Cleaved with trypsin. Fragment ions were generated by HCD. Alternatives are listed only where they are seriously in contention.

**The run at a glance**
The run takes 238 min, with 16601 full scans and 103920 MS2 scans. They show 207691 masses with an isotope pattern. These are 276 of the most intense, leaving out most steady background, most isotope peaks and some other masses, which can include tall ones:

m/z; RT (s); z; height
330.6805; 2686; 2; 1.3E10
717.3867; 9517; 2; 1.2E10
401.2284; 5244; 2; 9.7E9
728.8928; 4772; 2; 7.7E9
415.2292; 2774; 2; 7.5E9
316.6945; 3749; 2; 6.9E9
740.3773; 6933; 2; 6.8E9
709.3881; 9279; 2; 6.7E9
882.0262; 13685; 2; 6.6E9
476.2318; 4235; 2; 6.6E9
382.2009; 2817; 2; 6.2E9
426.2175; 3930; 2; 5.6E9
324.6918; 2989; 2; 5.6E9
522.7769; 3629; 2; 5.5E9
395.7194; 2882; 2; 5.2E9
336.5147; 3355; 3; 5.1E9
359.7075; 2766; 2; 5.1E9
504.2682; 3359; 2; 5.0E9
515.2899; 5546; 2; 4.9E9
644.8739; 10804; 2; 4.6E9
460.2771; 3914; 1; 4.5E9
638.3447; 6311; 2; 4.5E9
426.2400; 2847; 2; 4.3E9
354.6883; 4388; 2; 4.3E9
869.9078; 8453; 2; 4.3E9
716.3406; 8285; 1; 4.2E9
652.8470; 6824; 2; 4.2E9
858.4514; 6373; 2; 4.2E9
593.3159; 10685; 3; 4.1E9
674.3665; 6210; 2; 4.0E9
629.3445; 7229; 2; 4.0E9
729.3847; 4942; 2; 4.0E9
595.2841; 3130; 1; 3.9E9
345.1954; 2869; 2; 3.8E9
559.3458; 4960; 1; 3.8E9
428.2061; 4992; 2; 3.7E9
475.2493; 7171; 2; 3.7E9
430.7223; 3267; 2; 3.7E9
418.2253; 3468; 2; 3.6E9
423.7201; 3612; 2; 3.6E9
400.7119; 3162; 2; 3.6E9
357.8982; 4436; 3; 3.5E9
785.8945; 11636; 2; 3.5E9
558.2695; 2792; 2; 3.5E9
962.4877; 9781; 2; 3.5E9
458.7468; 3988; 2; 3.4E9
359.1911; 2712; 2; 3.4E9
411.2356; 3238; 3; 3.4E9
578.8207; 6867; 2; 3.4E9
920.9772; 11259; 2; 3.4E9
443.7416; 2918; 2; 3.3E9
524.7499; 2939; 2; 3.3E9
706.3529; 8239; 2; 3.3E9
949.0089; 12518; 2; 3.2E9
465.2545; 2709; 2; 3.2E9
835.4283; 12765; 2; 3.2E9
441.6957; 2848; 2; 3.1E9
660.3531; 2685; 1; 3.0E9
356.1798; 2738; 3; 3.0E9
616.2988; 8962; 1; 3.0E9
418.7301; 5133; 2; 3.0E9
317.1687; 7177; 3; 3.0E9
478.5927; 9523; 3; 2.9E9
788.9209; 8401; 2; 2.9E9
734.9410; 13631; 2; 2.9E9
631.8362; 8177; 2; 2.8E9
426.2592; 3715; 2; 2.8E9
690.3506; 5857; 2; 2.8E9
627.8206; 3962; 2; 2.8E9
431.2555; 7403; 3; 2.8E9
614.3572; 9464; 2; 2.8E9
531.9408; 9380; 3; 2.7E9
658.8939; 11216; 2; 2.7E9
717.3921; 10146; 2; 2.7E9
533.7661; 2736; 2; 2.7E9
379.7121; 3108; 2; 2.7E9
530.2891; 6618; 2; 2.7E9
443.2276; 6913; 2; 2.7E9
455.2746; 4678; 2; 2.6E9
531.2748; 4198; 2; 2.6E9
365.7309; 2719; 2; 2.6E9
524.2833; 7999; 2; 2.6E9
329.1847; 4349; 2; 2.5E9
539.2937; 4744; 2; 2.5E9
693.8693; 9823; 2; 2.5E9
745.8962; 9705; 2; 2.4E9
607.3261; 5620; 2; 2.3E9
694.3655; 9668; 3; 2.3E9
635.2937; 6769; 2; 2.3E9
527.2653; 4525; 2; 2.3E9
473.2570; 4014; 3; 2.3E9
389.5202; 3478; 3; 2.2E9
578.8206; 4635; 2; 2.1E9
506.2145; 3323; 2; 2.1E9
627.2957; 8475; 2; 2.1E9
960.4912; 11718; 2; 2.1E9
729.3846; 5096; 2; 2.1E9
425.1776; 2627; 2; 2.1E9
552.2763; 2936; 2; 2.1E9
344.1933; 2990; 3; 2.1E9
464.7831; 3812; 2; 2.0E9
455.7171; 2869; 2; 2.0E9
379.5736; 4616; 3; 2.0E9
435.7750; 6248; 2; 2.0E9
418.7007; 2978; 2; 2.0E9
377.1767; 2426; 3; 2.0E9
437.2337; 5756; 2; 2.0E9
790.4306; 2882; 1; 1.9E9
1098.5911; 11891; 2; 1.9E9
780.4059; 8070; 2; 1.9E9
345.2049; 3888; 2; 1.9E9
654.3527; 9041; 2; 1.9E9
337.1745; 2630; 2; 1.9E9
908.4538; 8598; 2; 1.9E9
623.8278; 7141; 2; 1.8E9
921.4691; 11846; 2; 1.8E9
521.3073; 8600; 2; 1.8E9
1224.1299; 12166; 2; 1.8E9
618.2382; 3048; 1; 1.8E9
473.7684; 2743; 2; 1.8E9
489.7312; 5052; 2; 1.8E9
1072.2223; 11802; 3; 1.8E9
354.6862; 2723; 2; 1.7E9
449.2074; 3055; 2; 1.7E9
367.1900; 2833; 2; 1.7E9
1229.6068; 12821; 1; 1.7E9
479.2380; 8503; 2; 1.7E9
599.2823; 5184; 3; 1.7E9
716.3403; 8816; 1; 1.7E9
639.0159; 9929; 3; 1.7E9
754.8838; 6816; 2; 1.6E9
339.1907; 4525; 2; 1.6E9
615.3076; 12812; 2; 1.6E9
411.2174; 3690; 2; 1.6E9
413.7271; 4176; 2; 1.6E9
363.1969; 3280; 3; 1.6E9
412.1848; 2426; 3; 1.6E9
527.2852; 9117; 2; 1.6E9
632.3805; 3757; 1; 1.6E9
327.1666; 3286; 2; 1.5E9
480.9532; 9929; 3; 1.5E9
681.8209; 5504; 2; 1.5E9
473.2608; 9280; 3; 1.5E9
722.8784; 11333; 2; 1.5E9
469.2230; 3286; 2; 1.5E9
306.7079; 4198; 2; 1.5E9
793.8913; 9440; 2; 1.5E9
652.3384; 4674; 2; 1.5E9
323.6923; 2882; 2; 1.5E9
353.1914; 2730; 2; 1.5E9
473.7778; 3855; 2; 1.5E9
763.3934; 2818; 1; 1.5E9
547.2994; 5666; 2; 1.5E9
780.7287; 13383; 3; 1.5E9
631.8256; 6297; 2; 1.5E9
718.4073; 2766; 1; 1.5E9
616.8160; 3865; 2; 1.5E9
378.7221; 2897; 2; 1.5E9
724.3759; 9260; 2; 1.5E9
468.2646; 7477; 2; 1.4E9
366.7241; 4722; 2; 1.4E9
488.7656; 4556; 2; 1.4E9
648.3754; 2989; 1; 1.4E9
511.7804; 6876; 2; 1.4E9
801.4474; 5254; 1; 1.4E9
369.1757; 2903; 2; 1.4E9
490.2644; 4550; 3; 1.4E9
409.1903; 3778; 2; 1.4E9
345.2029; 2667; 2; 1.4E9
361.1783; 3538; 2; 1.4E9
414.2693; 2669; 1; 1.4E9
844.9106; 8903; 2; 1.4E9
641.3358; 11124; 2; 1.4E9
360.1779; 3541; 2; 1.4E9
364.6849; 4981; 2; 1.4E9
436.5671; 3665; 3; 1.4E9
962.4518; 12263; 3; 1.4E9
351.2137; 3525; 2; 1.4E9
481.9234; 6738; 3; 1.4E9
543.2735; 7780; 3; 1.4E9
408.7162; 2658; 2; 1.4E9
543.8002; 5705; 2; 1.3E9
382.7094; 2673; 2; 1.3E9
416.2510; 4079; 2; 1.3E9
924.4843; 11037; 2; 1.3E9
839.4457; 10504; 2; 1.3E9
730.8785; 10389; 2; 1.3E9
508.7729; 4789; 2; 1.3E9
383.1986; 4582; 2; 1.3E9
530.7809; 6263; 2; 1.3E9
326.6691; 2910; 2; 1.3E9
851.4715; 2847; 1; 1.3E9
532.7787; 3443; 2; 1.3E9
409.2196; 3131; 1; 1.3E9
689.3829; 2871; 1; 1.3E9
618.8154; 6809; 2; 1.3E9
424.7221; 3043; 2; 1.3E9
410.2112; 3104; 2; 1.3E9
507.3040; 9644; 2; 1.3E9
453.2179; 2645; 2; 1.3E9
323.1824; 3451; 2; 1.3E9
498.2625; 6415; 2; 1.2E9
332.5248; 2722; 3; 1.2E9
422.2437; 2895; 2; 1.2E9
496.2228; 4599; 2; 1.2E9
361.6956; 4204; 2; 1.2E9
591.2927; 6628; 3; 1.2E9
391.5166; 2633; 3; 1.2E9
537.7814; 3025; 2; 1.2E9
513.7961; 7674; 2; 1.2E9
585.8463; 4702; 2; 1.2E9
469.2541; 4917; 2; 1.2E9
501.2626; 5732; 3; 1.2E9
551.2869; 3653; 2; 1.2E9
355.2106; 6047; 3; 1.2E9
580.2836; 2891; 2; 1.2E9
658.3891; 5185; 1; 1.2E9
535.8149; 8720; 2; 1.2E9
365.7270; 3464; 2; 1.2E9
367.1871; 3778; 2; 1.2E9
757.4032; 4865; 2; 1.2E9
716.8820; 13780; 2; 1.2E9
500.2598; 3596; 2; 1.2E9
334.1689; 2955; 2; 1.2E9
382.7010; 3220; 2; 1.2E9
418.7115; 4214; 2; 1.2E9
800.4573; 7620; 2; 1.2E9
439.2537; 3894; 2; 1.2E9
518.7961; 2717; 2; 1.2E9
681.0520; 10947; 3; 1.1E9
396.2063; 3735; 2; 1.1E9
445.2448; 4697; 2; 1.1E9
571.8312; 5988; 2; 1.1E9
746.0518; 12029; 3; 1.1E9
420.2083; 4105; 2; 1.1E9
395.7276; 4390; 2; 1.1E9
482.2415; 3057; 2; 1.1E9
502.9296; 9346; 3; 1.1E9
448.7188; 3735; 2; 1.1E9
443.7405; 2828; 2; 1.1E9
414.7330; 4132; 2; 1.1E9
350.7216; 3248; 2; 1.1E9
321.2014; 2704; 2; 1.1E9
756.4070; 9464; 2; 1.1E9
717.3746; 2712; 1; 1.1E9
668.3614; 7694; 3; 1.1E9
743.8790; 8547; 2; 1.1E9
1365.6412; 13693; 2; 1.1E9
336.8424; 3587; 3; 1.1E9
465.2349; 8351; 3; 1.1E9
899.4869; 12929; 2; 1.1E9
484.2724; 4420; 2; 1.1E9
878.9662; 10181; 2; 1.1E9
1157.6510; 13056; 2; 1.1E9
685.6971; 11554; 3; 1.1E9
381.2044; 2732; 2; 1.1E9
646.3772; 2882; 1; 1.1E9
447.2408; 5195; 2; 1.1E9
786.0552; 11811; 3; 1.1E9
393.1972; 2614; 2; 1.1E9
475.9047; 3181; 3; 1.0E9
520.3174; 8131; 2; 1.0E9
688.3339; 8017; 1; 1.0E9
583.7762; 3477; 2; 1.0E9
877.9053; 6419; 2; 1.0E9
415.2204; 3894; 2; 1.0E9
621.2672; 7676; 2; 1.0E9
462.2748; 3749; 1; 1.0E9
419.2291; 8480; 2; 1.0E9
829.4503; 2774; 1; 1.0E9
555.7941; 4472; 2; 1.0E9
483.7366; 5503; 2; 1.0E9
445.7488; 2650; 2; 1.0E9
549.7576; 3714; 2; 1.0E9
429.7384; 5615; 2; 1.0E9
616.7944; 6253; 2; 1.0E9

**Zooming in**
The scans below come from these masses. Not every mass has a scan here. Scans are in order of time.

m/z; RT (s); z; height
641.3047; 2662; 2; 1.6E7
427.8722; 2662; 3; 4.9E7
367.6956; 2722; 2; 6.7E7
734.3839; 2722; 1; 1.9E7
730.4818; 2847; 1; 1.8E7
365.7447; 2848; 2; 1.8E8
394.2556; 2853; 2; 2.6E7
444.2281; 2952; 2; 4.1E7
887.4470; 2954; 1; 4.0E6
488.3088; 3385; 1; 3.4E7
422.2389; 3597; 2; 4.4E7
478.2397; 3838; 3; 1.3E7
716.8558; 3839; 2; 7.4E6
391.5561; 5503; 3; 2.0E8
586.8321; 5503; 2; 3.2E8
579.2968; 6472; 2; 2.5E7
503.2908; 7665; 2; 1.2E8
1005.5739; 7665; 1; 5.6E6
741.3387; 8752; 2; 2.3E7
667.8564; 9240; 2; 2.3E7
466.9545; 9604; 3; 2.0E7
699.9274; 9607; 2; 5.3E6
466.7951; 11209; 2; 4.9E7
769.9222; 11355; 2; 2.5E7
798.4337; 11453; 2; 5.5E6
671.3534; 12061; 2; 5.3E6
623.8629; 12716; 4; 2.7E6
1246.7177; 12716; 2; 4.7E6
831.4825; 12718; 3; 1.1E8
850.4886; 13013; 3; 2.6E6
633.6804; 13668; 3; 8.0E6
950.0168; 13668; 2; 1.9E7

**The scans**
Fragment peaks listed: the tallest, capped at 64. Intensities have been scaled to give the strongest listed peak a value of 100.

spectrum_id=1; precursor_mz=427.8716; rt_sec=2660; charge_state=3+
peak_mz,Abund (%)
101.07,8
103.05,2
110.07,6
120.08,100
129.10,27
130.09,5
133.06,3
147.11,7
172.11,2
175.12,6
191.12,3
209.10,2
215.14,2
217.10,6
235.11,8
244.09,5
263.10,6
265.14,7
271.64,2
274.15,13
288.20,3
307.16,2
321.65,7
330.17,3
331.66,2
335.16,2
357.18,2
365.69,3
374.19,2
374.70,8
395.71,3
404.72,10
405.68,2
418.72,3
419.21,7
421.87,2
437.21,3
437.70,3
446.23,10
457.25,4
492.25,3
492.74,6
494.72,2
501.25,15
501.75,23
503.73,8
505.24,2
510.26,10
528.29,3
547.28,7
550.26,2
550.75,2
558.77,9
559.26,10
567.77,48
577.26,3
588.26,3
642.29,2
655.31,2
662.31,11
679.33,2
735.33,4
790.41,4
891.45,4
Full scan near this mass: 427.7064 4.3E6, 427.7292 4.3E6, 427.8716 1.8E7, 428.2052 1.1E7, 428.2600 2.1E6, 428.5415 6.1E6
Fragment annotation: {"101.07": "immonium Q", "120.08": "immonium F", "129.10": "y1-H2O", "130.09": "y1-NH3", "147.11": "y1", "235.11": "a2", "244.09": "int DQ", "263.10": "b2", "265.14": "y4-H2O²⁺", "274.15": "y4²⁺", "331.66": "y5²⁺", "395.71": "y6²⁺", "421.87": "precursor-H2O³⁺", "446.23": "y7²⁺", "501.25": "y8-H2O²⁺", "501.75": "y8-NH3²⁺", "510.26": "y8²⁺", "547.28": "y4", "558.77": "y9-H2O²⁺", "559.26": "y9-NH3²⁺", "567.77": "y9²⁺", "662.31": "y5", "735.33": "b6", "790.41": "y6", "891.45": "y7"}
Peptide call: FDQTKDERDK
Estimated confidence: 90%

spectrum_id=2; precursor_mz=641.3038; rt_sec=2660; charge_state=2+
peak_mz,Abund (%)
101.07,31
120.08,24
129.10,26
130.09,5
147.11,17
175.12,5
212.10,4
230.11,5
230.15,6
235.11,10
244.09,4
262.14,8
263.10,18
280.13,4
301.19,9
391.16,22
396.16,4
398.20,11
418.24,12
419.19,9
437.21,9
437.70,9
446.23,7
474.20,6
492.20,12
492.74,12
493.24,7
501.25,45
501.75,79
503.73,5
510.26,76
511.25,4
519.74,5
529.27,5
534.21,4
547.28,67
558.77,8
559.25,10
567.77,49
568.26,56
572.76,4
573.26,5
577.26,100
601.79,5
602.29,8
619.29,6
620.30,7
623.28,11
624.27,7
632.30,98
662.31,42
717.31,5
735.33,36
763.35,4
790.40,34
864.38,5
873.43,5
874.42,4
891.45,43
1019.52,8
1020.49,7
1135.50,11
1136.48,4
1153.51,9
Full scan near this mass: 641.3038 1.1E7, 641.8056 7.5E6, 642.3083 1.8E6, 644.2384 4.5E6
Same neutral mass as scan 1, in a different charge state and at about the same time. The peaks in common include that scan's y1, y4, y5, y6, y7, y7²⁺, y8²⁺ and y9²⁺.
Fragment annotation: {"101.07": "immonium Q", "120.08": "immonium F", "129.10": "y1-H2O", "130.09": "y1-NH3", "147.11": "y1", "212.10": "int QT-H2O", "230.11": "int QT", "230.15": "int TK", "235.11": "a2", "244.09": "int DQ", "262.14": "y2", "263.10": "b2", "391.16": "b3", "418.24": "y3", "446.23": "y7²⁺", "474.20": "b4-H2O", "501.25": "y8-H2O²⁺", "501.75": "y8-NH3²⁺", "510.26": "y8²⁺", "529.27": "y4-H2O", "547.28": "y4", "558.77": "y9-H2O²⁺", "559.25": "b9-H2O²⁺", "567.77": "y9²⁺", "568.26": "b9²⁺", "602.29": "b5-H2O", "620.30": "b5", "632.30": "precursor-H2O²⁺", "662.31": "y5", "717.31": "b6-H2O", "735.33": "b6", "790.40": "y6", "864.38": "b7", "891.45": "y7", "1019.52": "y8", "1135.50": "b9"}
Peptide call: FDQTKDERDK
Estimated confidence: 90%

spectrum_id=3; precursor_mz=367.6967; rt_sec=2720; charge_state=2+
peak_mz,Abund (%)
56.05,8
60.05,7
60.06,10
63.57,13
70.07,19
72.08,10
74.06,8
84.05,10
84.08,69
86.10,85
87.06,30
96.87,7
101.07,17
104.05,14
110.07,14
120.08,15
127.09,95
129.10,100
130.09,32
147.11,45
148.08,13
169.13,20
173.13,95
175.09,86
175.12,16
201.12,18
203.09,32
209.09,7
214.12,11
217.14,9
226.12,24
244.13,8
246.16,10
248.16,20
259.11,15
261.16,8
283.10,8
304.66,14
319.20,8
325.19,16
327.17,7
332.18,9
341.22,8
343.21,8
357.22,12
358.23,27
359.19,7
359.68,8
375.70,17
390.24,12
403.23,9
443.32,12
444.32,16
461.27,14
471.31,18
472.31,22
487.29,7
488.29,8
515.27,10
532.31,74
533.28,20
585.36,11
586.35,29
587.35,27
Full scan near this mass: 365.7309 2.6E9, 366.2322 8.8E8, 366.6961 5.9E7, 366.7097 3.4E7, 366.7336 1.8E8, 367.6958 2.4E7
Fragment annotation: {"74.06": "immonium T", "84.08": "immonium K-NH3", "104.05": "immonium M", "129.10": "y1-H2O", "130.09": "y1-NH3", "147.11": "y1", "175.09": "a2", "203.09": "b2", "214.12": "int AAA", "226.12": "int AAT-H2O", "244.13": "int AAT", "248.16": "y2", "319.20": "y3", "332.18": "y7²⁺", "390.24": "y4", "461.27": "y5", "532.31": "y6"}
Peptide call: AMAAAATK
Estimated confidence: 99%

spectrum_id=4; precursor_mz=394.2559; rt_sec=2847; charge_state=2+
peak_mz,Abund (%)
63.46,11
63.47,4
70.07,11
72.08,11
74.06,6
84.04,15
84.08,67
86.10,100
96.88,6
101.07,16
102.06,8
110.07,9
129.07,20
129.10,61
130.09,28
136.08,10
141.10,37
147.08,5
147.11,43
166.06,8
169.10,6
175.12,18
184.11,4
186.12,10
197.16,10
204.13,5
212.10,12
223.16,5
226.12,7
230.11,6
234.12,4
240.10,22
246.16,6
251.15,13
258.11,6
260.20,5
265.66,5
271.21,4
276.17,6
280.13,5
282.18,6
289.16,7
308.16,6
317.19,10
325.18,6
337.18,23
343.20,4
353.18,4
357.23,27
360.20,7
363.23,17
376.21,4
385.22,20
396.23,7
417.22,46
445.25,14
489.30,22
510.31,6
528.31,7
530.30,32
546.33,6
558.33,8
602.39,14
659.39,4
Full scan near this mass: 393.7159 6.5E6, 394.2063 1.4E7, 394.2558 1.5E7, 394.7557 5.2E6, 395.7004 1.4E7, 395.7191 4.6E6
Fragment annotation: {"74.06": "immonium T", "84.08": "immonium K-NH3", "86.10": "immonium L/I", "129.10": "y1-H2O", "130.09": "y1-NH3", "147.11": "y1", "186.12": "b1", "212.10": "int AGT-H2O", "230.11": "int AGT", "260.20": "y2", "271.21": "a2", "282.18": "b2-NH3", "489.30": "y5", "510.31": "b5-H2O", "528.31": "b5", "602.39": "y6"}
Peptide call: (cam)-KIAGTLK
Estimated confidence: 50%
Not ruled out: K(cam)IAGTLK, 35%
Same sequence; the site is what is uncertain.

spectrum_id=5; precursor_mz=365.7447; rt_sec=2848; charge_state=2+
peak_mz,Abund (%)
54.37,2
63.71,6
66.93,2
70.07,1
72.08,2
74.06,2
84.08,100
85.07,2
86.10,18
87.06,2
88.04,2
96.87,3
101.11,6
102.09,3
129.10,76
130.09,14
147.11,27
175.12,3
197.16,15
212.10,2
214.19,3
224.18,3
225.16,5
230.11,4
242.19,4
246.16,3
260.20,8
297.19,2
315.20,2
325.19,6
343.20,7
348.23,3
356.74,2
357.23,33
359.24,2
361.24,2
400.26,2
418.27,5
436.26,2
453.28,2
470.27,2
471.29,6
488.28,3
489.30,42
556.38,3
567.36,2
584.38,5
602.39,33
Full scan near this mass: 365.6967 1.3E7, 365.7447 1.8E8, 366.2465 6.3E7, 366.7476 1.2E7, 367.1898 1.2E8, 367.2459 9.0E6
Fragment annotation: {"74.06": "immonium T", "84.08": "immonium K-NH3", "86.10": "immonium L/I", "101.11": "a1", "129.10": "y1-H2O", "130.09": "y1-NH3", "147.11": "y1", "212.10": "int AGT-H2O", "214.19": "a2", "224.18": "b2-H2O", "225.16": "b2-NH3", "230.11": "int AGT", "242.19": "b2", "260.20": "y2", "343.20": "int IAGT", "356.74": "precursor-H2O²⁺", "357.23": "precursor-NH3²⁺", "361.24": "y3", "400.26": "y4-H2O", "418.27": "y4", "453.28": "b5-H2O", "471.29": "b5", "489.30": "y5", "556.38": "a6", "567.36": "b6-NH3", "584.38": "b6", "602.39": "y6"}
Peptide call: KIAGTLK
Estimated confidence: 99%

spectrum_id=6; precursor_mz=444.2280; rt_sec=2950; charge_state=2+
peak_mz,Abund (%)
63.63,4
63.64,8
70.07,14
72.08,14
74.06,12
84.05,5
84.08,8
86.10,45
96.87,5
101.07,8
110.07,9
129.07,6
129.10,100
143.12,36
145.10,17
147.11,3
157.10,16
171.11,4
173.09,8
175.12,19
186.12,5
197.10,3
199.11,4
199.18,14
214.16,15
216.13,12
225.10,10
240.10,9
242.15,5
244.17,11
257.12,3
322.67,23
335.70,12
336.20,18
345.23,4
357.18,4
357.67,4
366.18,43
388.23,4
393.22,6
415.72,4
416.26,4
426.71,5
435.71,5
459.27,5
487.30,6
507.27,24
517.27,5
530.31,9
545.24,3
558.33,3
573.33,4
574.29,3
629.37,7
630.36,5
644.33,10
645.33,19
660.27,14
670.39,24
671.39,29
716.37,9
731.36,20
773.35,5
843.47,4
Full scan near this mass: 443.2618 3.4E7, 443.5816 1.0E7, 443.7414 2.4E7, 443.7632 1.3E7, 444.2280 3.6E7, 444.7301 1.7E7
Fragment annotation: {"72.08": "immonium V", "110.07": "immonium H", "129.10": "a2", "157.10": "b2", "175.12": "y1", "197.10": "int SH-CO", "216.13": "a3", "225.10": "int SH", "322.67": "y5²⁺", "366.18": "y6²⁺", "393.22": "y3", "415.72": "y7²⁺", "435.71": "precursor-NH3²⁺", "507.27": "y4", "644.33": "y5", "731.36": "y6"}
Peptide call: GVSHNAFR
Estimated confidence: 99%
Probably mixed in: TAGKQPTSAAAVAR, charge 3, m/z 443.58; its peaks: b2 173.09, y3 345.23, y4 416.26, y5 487.30, y6 558.33, y9 843.47

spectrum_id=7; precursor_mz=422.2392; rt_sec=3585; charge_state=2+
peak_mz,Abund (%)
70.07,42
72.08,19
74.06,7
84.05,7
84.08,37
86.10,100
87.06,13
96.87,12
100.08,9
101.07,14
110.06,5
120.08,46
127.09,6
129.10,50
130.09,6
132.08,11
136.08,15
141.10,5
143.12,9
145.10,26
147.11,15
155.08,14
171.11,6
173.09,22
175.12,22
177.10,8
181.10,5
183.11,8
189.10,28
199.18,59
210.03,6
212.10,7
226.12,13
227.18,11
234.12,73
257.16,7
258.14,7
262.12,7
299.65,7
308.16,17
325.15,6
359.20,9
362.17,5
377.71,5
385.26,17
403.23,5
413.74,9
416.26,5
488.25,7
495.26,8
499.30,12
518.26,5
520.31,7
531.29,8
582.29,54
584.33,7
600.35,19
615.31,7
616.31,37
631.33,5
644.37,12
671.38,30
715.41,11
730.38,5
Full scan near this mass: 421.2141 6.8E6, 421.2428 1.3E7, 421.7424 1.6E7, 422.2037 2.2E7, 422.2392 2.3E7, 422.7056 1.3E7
Fragment annotation: {"84.05": "immonium Q-NH3", "86.10": "immonium L/I", "101.07": "a1", "175.12": "y1", "416.26": "y3", "531.29": "y4", "644.37": "y5", "715.41": "y6"}
Peptide call: QALDQIR
Estimated confidence: 90%

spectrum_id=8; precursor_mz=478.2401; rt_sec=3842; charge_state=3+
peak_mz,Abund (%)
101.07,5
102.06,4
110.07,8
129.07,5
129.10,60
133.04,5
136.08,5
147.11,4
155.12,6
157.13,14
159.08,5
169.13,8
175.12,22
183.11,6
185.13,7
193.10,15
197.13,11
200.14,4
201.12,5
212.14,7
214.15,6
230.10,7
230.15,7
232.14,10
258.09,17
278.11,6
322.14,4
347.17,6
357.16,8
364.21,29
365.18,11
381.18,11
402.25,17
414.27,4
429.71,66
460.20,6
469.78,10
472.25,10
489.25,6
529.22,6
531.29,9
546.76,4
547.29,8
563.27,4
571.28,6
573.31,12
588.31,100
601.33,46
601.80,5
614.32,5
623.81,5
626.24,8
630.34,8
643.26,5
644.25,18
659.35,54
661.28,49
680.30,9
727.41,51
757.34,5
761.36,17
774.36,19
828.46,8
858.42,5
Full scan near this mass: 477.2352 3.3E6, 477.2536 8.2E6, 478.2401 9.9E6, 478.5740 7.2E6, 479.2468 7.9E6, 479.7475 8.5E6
Fragment annotation: {"102.06": "immonium E", "175.12": "y1", "230.15": "a2", "322.14": "b6-H2O²⁺", "402.25": "y3", "460.20": "b4", "529.22": "b5-H2O", "531.29": "y4", "571.28": "y5-NH3", "588.31": "y5", "643.26": "b6-H2O", "644.25": "b6-NH3", "659.35": "y6", "661.28": "b6", "757.34": "b7-NH3", "774.36": "b7"}
Peptide call: KESDSNLAGENIR
Estimated confidence: 99%

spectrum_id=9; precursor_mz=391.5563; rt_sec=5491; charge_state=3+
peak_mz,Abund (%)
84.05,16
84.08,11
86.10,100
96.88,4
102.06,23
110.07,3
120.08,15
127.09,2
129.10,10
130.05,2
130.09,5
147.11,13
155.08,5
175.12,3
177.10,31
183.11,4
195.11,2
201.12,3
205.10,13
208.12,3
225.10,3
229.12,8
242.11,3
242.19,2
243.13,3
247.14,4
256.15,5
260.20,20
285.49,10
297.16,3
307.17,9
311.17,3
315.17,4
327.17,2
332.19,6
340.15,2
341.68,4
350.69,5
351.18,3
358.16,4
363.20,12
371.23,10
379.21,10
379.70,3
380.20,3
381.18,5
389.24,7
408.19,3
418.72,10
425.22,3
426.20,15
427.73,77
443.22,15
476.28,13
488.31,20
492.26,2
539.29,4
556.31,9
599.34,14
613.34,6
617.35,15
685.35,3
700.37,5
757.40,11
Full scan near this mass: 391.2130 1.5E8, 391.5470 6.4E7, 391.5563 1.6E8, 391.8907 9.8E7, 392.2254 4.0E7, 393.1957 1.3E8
Fragment annotation: {"84.05": "immonium E-H2O", "84.08": "immonium K-NH3", "86.10": "immonium L/I", "102.06": "immonium E", "129.10": "y1-H2O", "130.09": "y1-NH3", "147.11": "y1", "183.11": "b2-NH3", "201.12": "int EV-CO", "229.12": "int EV", "242.19": "y2-H2O", "243.13": "int LE", "260.20": "y2", "297.16": "b3-H2O", "315.17": "b3", "340.15": "int EVE-H2O", "358.16": "int EVE", "371.23": "y3-H2O", "389.24": "y3", "425.22": "b4-H2O", "426.20": "b4-NH3", "443.22": "b4", "488.31": "y4", "539.29": "b5-NH3", "556.31": "b5", "599.34": "y5-H2O", "617.35": "y5", "685.35": "b6"}
Peptide call: KADQLEVELK
Estimated confidence: 99%
Probably mixed in: GFIPGSHISTR, charge 3, m/z 391.21; its peaks: y1 175.12, b2 205.10, y3 363.20, y4 476.28, y5 613.34, y6 700.37, y7 757.40

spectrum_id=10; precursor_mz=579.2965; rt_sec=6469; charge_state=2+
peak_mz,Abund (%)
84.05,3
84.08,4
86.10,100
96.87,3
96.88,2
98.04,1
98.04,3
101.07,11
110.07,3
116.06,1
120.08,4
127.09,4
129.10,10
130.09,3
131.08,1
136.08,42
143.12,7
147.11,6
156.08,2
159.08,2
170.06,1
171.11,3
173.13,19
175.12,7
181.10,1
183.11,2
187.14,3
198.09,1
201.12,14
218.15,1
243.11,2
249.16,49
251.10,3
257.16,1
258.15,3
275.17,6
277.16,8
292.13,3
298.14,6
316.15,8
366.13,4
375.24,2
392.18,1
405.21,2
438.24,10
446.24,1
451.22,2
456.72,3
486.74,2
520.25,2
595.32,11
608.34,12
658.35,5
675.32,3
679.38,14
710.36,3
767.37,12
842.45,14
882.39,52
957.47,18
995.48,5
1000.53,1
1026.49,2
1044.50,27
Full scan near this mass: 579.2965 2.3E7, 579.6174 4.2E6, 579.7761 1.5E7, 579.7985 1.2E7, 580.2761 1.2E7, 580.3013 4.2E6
Fragment annotation: {"84.05": "immonium Q-NH3", "84.08": "immonium K-NH3", "86.10": "immonium L/I", "101.07": "immonium Q", "129.10": "y1-H2O", "130.09": "y1-NH3", "136.08": "immonium Y", "143.12": "int GL-CO", "147.11": "y1", "171.11": "int GL", "173.13": "a2", "183.11": "b2-H2O", "201.12": "b2", "249.16": "int LY-CO", "257.16": "y2-H2O", "258.15": "y2-NH3", "275.17": "y2", "277.16": "int LY", "292.13": "int YQ", "298.14": "b3-H2O", "316.15": "b3", "366.13": "int SDY", "405.21": "int LYQ", "438.24": "y3", "608.34": "y5", "679.38": "y6", "842.45": "y7", "957.47": "y8", "1026.49": "y9-H2O", "1044.50": "y9"}
Peptide call: ISDYAGLYQK
Estimated confidence: 99%

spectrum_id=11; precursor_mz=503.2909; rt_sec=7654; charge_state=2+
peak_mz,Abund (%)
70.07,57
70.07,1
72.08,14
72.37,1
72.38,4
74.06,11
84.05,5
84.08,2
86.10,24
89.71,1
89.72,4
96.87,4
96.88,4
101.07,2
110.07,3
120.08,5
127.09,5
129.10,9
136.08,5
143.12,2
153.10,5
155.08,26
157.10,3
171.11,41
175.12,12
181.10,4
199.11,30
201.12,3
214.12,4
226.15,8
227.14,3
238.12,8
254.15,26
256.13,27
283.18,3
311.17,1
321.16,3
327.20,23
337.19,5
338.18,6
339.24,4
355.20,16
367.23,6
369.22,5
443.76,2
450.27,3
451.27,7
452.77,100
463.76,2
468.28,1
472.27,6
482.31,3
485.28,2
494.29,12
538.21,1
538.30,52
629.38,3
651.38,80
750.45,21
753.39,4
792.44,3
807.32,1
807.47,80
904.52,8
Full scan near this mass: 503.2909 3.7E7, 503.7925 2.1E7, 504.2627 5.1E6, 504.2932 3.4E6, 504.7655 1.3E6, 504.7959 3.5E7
Fragment annotation: {"70.07": "immonium P", "72.08": "immonium V", "74.06": "a1", "86.10": "immonium L/I", "127.09": "int PG-CO", "129.10": "int GV-CO", "136.08": "immonium Y", "155.08": "int PG", "157.10": "int GV", "171.11": "a2", "175.12": "y1", "181.10": "b2-H2O", "199.11": "b2", "201.12": "int IS", "238.12": "b3-H2O", "254.15": "int PGV", "256.13": "b3", "321.16": "y2-NH3", "327.20": "a4", "337.19": "b4-H2O", "338.18": "y2", "355.20": "b4", "367.23": "int PGVI", "443.76": "y8-H2O²⁺", "450.27": "b5-H2O", "451.27": "y3", "452.77": "y8²⁺", "468.28": "b5", "494.29": "precursor-H2O²⁺", "538.30": "y4", "651.38": "y5", "750.45": "y6", "807.47": "y7", "904.52": "y8"}
Peptide call: TPGVISLYR
Estimated confidence: 99%

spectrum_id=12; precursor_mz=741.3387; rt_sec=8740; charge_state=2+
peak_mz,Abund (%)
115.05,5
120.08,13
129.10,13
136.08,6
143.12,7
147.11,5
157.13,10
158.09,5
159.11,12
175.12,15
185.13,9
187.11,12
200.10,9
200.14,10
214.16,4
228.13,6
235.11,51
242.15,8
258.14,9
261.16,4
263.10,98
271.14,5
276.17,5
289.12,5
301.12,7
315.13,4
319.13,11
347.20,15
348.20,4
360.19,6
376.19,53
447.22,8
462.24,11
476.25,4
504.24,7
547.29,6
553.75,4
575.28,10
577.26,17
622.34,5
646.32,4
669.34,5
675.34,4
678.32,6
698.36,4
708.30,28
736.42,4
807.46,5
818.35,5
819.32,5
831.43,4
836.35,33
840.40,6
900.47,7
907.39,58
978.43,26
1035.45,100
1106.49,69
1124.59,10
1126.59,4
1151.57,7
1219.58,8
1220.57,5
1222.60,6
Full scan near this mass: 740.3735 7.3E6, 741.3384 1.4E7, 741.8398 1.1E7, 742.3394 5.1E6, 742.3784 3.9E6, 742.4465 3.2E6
Fragment annotation: {"120.08": "immonium F", "157.13": "int LA-CO", "158.09": "y1-NH3", "175.12": "y1", "185.13": "int LA", "200.10": "int AQ", "235.11": "a2", "242.15": "int LAG", "261.16": "int FL", "263.10": "b2", "271.14": "int AAQ", "276.17": "y2", "347.20": "y3", "348.20": "a3", "376.19": "b3", "447.22": "b4", "476.25": "a5", "504.24": "b5", "547.29": "a6", "553.75": "y11²⁺", "575.28": "b6", "577.26": "y5", "646.32": "b7", "708.30": "y6", "818.35": "y7-H2O", "819.32": "y7-NH3", "836.35": "y7", "907.39": "y8", "978.43": "y9", "1035.45": "y10", "1106.49": "y11", "1219.58": "y12"}
Peptide call: DFLAGAAQMDDATR
Estimated confidence: 99%

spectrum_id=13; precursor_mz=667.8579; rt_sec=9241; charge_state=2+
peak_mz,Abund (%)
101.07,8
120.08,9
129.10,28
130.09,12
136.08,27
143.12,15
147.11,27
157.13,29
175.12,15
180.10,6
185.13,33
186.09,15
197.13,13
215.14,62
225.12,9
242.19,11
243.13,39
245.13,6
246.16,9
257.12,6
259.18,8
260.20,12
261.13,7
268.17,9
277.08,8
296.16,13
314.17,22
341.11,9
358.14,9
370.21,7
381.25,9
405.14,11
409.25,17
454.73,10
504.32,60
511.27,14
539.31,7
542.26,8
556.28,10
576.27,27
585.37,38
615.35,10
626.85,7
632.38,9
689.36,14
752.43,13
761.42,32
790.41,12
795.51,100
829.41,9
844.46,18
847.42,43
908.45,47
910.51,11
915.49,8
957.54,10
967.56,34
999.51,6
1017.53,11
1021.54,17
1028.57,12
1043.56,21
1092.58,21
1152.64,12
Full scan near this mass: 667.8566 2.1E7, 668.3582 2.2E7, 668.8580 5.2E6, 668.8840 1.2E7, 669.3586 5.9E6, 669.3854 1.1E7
Fragment annotation: {"101.07": "immonium Q", "120.08": "immonium F", "129.10": "y1-H2O", "130.09": "y1-NH3", "147.11": "y1", "215.14": "a2", "225.12": "b2-H2O", "242.19": "y2-H2O", "243.13": "b2", "260.20": "y2", "296.16": "b3-H2O", "314.17": "b3", "405.14": "int M(ox)EQ", "409.25": "b4-H2O", "454.73": "y7²⁺", "504.32": "y4", "511.27": "y8²⁺", "556.28": "b5-H2O", "615.35": "y5-NH3", "632.38": "y5", "761.42": "y6", "844.46": "y7-CH4SO", "908.45": "y7", "957.54": "y8-CH4SO", "1021.54": "y8", "1028.57": "y9-CH4SO", "1092.58": "y9"}
Peptide call: ELALM(ox)EQPFIK
Estimated confidence: 99%

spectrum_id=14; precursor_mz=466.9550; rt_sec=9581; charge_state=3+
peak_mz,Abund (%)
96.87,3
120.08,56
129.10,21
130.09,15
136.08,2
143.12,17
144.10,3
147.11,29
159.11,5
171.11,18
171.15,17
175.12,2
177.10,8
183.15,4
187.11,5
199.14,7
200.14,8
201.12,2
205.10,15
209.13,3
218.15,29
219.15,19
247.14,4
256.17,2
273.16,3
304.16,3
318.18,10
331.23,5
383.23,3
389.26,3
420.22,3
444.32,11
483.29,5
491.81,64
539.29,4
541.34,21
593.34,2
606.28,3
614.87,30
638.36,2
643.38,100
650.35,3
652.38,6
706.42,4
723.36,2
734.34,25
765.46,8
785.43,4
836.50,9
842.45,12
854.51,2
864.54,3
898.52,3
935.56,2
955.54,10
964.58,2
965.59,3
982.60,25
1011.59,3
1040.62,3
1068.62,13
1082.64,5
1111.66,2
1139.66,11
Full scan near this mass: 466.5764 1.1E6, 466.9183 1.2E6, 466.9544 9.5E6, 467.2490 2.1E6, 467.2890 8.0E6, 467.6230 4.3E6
Fragment annotation: {"120.08": "immonium F", "129.10": "y1-H2O", "130.09": "y1-NH3", "143.12": "a2", "147.11": "y1", "171.11": "b2", "177.10": "int GF-CO", "200.14": "y2-H2O", "201.12": "y2-NH3", "205.10": "int GF", "218.15": "y2", "219.15": "int FV-CO", "247.14": "int FV", "304.16": "int GFV", "318.18": "b3", "331.23": "y3", "444.32": "y4", "483.29": "y9-NH3²⁺", "491.81": "y9²⁺", "539.29": "int PLRGD", "541.34": "y10²⁺", "614.87": "y11²⁺", "643.38": "y12²⁺", "652.38": "int PLRGDI", "955.54": "b9", "965.59": "y9-NH3", "982.60": "y9", "1040.62": "a10", "1068.62": "b10"}
Peptide call: LGFVPLRGDILAK
Estimated confidence: 99%

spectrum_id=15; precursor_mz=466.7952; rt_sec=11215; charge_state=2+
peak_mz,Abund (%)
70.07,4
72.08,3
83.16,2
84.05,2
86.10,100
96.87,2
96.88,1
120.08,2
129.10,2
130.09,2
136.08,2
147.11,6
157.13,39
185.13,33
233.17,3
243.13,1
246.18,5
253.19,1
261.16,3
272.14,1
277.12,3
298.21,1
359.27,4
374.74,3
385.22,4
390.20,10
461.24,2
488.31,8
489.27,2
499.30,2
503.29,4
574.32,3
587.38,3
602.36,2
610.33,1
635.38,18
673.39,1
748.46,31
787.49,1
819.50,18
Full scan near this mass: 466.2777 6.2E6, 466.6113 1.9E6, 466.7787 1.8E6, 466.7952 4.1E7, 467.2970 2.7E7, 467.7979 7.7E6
Fragment annotation: {"72.08": "immonium V", "84.05": "immonium E-H2O", "86.10": "immonium L/I", "120.08": "immonium F", "129.10": "y1-H2O", "130.09": "y1-NH3", "147.11": "y1", "157.13": "a2", "185.13": "b2", "233.17": "int LF-CO", "243.13": "int EL", "246.18": "y2", "261.16": "int LF", "277.12": "int FE", "298.21": "b3", "359.27": "y3", "374.74": "y6²⁺", "390.20": "int LFE", "461.24": "int ALFE", "488.31": "y4", "489.27": "int FELV", "503.29": "int LFEL", "574.32": "b5", "635.38": "y5", "748.46": "y6", "819.50": "y7"}
Peptide call: LALFELVK
Estimated confidence: 99%
Probably mixed in: DRIPQSLVDLLK, charge 3, m/z 466.28; its peaks: b2 272.14, b3 385.22, y5 587.38, b5 610.33, y7 787.49

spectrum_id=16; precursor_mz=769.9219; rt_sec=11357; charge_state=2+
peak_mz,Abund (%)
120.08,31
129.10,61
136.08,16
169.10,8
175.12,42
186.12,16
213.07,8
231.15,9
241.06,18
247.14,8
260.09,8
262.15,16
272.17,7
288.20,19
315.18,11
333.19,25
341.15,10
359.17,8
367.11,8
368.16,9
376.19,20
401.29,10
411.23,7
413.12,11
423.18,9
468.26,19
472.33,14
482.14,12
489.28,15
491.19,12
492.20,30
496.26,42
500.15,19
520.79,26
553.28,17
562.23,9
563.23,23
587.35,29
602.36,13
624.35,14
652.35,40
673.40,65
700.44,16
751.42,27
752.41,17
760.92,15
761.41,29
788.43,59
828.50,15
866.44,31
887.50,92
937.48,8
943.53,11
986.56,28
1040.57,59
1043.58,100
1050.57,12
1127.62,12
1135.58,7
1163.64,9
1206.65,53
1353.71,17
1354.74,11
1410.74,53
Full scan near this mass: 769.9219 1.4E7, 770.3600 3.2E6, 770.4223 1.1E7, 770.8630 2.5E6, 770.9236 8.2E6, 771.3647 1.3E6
Fragment annotation: {"120.08": "immonium F", "136.08": "immonium Y", "169.10": "b2-NH3", "175.12": "y1", "186.12": "b2", "262.15": "y2", "315.18": "b3-H2O", "333.19": "b3", "359.17": "y3-NH3", "368.16": "int GFY", "376.19": "y3", "468.26": "a4", "489.28": "y4", "496.26": "b4", "553.28": "b5", "602.36": "y5", "624.35": "a6", "652.35": "b6", "673.40": "y6", "751.42": "b7", "760.92": "precursor-H2O²⁺", "761.41": "precursor-NH3²⁺", "788.43": "y7", "866.44": "b8", "887.50": "y8", "937.48": "b9", "986.56": "y9", "1043.58": "y10", "1050.57": "b10", "1163.64": "b11", "1206.65": "y11", "1353.71": "y12", "1410.74": "y13"}
Peptide call: KGFYGVVDALINSR
Estimated confidence: 99%

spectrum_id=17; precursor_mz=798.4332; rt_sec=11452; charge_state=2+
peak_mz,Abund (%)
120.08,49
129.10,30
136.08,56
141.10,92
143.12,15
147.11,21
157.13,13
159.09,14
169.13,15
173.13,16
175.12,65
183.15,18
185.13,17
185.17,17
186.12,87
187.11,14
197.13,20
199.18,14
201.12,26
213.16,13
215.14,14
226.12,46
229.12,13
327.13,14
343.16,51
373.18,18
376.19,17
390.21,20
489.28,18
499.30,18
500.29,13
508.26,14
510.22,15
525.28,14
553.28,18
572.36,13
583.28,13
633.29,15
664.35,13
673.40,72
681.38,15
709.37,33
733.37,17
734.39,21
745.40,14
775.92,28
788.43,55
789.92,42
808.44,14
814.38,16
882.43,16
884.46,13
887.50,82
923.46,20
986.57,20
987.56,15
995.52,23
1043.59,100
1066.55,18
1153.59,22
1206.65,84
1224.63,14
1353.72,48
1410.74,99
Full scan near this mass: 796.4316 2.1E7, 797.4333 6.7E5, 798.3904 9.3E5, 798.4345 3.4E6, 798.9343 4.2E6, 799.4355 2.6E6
Fragment annotation: {"120.08": "immonium F", "136.08": "immonium Y", "157.13": "int AL-CO", "175.12": "y1", "185.13": "int AL", "226.12": "b2-NH3", "373.18": "b3-NH3", "376.19": "y3", "390.21": "b3", "489.28": "y4", "525.28": "a4", "553.28": "b4", "673.40": "y6", "681.38": "a6", "709.37": "b6", "788.43": "y7", "789.92": "precursor-NH3²⁺", "808.44": "b7", "887.50": "y8", "923.46": "b8", "986.57": "y9", "1043.59": "y10", "1206.65": "y11", "1353.72": "y12", "1410.74": "y13"}
Peptide call: K(cam)GFYGVVDALINSR
Estimated confidence: 45%
Not ruled out: (cam)-KGFYGVVDALINSR, 30%; something else, 25%
Same sequence; the site is what is uncertain.

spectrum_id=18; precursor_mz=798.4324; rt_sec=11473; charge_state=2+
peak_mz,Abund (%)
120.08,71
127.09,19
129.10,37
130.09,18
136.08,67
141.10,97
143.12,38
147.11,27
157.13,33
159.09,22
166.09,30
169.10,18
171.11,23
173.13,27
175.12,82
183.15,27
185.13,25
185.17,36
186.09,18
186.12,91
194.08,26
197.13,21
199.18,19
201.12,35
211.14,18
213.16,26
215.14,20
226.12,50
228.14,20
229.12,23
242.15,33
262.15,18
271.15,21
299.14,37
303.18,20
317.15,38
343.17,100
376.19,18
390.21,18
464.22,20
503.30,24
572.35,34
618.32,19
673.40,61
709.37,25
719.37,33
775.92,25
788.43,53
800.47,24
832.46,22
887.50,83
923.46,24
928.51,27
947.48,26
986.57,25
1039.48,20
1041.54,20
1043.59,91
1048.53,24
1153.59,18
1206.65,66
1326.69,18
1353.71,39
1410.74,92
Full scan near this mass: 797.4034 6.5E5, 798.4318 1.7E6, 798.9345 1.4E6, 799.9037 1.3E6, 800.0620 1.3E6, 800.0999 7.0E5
Fragment annotation: {"120.08": "immonium F", "136.08": "immonium Y", "157.13": "int AL-CO", "175.12": "y1", "185.13": "int AL", "186.12": "b1", "226.12": "b2-NH3", "228.14": "int IN", "262.15": "y2", "376.19": "y3", "390.21": "b3", "673.40": "y6", "709.37": "b6", "788.43": "y7", "887.50": "y8", "923.46": "b8", "986.57": "y9", "1043.59": "y10", "1206.65": "y11", "1353.71": "y12", "1410.74": "y13"}
Peptide call: (cam)-KGFYGVVDALINSR
Estimated confidence: 45%
Not ruled out: K(cam)GFYGVVDALINSR, 45%
Same sequence; the site is what is uncertain.

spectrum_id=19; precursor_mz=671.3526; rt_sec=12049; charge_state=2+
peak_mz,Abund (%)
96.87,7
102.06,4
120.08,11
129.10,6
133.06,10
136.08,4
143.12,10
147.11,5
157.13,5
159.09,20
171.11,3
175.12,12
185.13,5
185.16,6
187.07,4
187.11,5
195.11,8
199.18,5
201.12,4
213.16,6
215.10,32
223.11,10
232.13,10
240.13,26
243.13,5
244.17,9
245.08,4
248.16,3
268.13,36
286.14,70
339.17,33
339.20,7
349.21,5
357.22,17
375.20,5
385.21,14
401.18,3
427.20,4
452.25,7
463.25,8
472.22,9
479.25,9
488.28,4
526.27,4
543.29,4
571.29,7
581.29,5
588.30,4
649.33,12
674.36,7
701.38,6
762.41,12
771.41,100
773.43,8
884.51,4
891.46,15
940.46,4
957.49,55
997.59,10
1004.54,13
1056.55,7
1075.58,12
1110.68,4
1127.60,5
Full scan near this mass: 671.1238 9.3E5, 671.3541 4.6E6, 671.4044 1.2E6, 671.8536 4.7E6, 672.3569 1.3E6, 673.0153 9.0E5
Fragment annotation: {"102.06": "immonium E", "143.12": "int AV-CO", "157.13": "int LA-CO", "159.09": "immonium W", "171.11": "int AV", "175.12": "y1", "185.13": "int LA", "187.07": "int DA", "187.11": "a2", "215.10": "b2", "268.13": "b3-H2O", "286.14": "b3", "357.22": "a4", "375.20": "y3", "385.21": "b4", "472.22": "int DAVW", "479.25": "y7²⁺", "488.28": "y4", "543.29": "a5", "571.29": "b5", "674.36": "y5", "771.41": "y6", "940.46": "y7-NH3", "957.49": "y7", "1056.55": "y8", "1127.60": "y9"}
Peptide call: VDAVWPWLAER
Estimated confidence: 99%

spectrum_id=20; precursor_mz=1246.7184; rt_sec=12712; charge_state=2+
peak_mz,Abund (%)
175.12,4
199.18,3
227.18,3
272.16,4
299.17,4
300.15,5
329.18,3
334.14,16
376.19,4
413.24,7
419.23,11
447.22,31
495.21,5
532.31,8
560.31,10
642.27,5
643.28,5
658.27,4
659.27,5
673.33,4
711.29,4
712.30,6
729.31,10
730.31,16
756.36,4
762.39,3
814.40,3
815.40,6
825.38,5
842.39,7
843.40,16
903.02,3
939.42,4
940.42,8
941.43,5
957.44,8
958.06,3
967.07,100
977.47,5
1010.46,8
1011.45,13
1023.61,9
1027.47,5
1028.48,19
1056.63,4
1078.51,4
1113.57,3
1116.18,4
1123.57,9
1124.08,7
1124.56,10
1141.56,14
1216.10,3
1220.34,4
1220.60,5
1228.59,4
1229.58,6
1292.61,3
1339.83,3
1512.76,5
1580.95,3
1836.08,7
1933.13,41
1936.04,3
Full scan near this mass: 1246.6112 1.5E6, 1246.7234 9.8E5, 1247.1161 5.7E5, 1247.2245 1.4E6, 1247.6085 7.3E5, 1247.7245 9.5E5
Fragment annotation: {"199.18": "int IL-CO", "227.18": "int IL", "329.18": "int VAAS", "334.14": "b3", "413.24": "int DAIL", "419.23": "a4", "447.22": "b4", "532.31": "a5", "560.31": "b5", "903.02": "b19-NH3²⁺", "958.06": "y21-H2O²⁺", "967.07": "y21²⁺", "1023.61": "y22²⁺", "1056.63": "y11", "1339.83": "y14", "1580.95": "y17", "1836.08": "y20", "1933.13": "y21"}
Peptide call: FDAILPPGTGAILAVAASRPTVVAGK
Estimated confidence: 90%

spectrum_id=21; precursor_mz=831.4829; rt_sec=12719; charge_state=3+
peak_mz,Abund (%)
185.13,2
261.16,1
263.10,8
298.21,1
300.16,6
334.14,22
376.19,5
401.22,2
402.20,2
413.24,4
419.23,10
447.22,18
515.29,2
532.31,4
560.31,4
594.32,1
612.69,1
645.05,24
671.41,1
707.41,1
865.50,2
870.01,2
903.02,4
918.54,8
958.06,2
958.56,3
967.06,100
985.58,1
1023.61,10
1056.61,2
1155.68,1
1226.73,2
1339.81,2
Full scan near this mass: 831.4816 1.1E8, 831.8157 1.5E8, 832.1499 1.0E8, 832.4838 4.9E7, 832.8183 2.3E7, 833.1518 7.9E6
Same neutral mass as scan 20, at another charge and at about the same time. Shared peaks include that scan's b3, b4, b5, y11, y14, y21²⁺ and y22²⁺.
Fragment annotation: {"185.13": "int AI", "263.10": "b2", "298.21": "int AIL", "300.16": "int DAI", "334.14": "b3", "413.24": "int DAIL", "419.23": "a4", "447.22": "b4", "532.31": "a5", "560.31": "b5", "671.41": "y7", "870.01": "y19²⁺", "918.54": "y20²⁺", "958.06": "y21-H2O²⁺", "958.56": "y21-NH3²⁺", "967.06": "y21²⁺", "985.58": "y10", "1023.61": "y22²⁺", "1056.61": "y11", "1155.68": "y12", "1226.73": "y13", "1339.81": "y14"}
Peptide call: FDAILPPGTGAILAVAASRPTVVAGK
Estimated confidence: 90%

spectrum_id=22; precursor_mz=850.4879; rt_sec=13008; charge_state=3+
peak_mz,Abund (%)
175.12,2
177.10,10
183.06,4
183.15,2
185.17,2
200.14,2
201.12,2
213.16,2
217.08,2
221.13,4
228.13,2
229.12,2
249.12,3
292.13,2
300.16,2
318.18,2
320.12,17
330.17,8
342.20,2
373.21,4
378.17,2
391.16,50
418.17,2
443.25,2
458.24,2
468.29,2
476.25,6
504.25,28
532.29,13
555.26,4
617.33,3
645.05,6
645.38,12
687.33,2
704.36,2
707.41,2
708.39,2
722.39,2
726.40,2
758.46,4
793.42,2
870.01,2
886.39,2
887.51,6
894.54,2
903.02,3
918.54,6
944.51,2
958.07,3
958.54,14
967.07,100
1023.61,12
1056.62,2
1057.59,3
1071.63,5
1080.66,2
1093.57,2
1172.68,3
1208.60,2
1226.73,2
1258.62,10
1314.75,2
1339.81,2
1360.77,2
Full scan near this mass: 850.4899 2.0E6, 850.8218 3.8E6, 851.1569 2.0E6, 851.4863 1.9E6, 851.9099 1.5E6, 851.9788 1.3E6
Fragment annotation: {"177.10": "a1", "201.12": "int TV", "228.13": "int VAG", "292.13": "a2", "300.16": "int DAI", "320.12": "b2", "391.16": "b3", "476.25": "a4", "504.25": "b4", "617.33": "b5", "793.42": "b7-H2O", "870.01": "y19²⁺", "918.54": "y20²⁺", "958.07": "y21-H2O²⁺", "967.07": "y21²⁺", "1023.61": "y22²⁺", "1056.62": "y11", "1071.63": "y23-NH3²⁺", "1226.73": "y13", "1339.81": "y14"}
Peptide call: (cam)-FDAILPPGTGAILAVAASRPTVVAGK
Estimated confidence: 40%
Not ruled out: something else, 60%

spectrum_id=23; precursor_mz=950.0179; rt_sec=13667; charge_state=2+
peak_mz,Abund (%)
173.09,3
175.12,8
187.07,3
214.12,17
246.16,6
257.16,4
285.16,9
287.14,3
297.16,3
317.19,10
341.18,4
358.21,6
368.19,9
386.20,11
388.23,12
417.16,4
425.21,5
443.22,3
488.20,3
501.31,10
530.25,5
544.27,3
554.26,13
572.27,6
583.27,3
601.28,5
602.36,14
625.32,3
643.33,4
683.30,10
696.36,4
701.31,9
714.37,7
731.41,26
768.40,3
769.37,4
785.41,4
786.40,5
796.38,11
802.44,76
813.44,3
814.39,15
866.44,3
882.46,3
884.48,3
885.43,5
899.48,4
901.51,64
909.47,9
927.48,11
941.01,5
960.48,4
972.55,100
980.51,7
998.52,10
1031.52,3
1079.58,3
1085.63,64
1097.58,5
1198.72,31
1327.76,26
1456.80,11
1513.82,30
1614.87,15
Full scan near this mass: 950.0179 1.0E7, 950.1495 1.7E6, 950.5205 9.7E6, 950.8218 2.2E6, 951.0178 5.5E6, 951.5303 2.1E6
Fragment annotation: {"173.09": "int AT", "175.12": "y1", "187.07": "int GE", "214.12": "b3", "246.16": "y2", "257.16": "a4", "285.16": "b4", "317.19": "y3", "358.21": "a5", "368.19": "b5-H2O", "386.20": "b5", "388.23": "y4", "417.16": "int TGEE", "425.21": "b6-H2O", "443.22": "b6", "501.31": "y5", "544.27": "a7", "554.26": "b7-H2O", "572.27": "b7", "602.36": "y6", "683.30": "b8-H2O", "701.31": "b8", "731.41": "y7", "785.41": "y8-NH3", "786.40": "a9", "796.38": "b9-H2O", "802.44": "y8", "814.39": "b9", "884.48": "y9-NH3", "899.48": "a10", "901.51": "y9", "909.47": "b10-H2O", "927.48": "b10", "941.01": "precursor-H2O²⁺", "972.55": "y10", "980.51": "b11-H2O", "998.52": "b11", "1079.58": "b12-H2O", "1085.63": "y11", "1097.58": "b12", "1198.72": "y12", "1327.76": "y13", "1456.80": "y14", "1513.82": "y15", "1614.87": "y16"}
Peptide call: GGVATGEELLAVAETLAAAR
Estimated confidence: 99%

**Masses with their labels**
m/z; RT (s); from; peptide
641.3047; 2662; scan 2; FDQTKDERDK
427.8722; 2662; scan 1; FDQTKDERDK
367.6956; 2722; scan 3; AMAAAATK
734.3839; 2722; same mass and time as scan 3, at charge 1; AMAAAATK
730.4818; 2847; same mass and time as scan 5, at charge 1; KIAGTLK
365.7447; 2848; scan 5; KIAGTLK
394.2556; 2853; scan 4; (cam)-KIAGTLK (site uncertain)
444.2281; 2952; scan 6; GVSHNAFR
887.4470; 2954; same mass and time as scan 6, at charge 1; GVSHNAFR
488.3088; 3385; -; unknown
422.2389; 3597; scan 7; QALDQIR
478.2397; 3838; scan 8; KESDSNLAGENIR
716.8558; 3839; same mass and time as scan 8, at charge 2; KESDSNLAGENIR
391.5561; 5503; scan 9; KADQLEVELK
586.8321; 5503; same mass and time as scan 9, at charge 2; KADQLEVELK
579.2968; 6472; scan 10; ISDYAGLYQK
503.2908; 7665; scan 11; TPGVISLYR
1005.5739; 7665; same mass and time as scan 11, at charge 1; TPGVISLYR
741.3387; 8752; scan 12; DFLAGAAQMDDATR
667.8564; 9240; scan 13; ELALM(ox)EQPFIK
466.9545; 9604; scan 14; LGFVPLRGDILAK
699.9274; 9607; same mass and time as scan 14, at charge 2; LGFVPLRGDILAK
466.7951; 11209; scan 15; LALFELVK
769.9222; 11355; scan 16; KGFYGVVDALINSR
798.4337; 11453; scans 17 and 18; (cam)-KGFYGVVDALINSR (site uncertain)
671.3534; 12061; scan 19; VDAVWPWLAER
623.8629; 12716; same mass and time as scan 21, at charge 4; FDAILPPGTGAILAVAASRPTVVAGK
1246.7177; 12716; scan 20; FDAILPPGTGAILAVAASRPTVVAGK
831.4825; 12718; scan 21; FDAILPPGTGAILAVAASRPTVVAGK
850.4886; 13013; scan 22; (cam)-FDAILPPGTGAILAVAASRPTVVAGK (only a guess)
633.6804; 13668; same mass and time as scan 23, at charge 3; GGVATGEELLAVAETLAAAR
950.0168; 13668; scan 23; GGVATGEELLAVAETLAAAR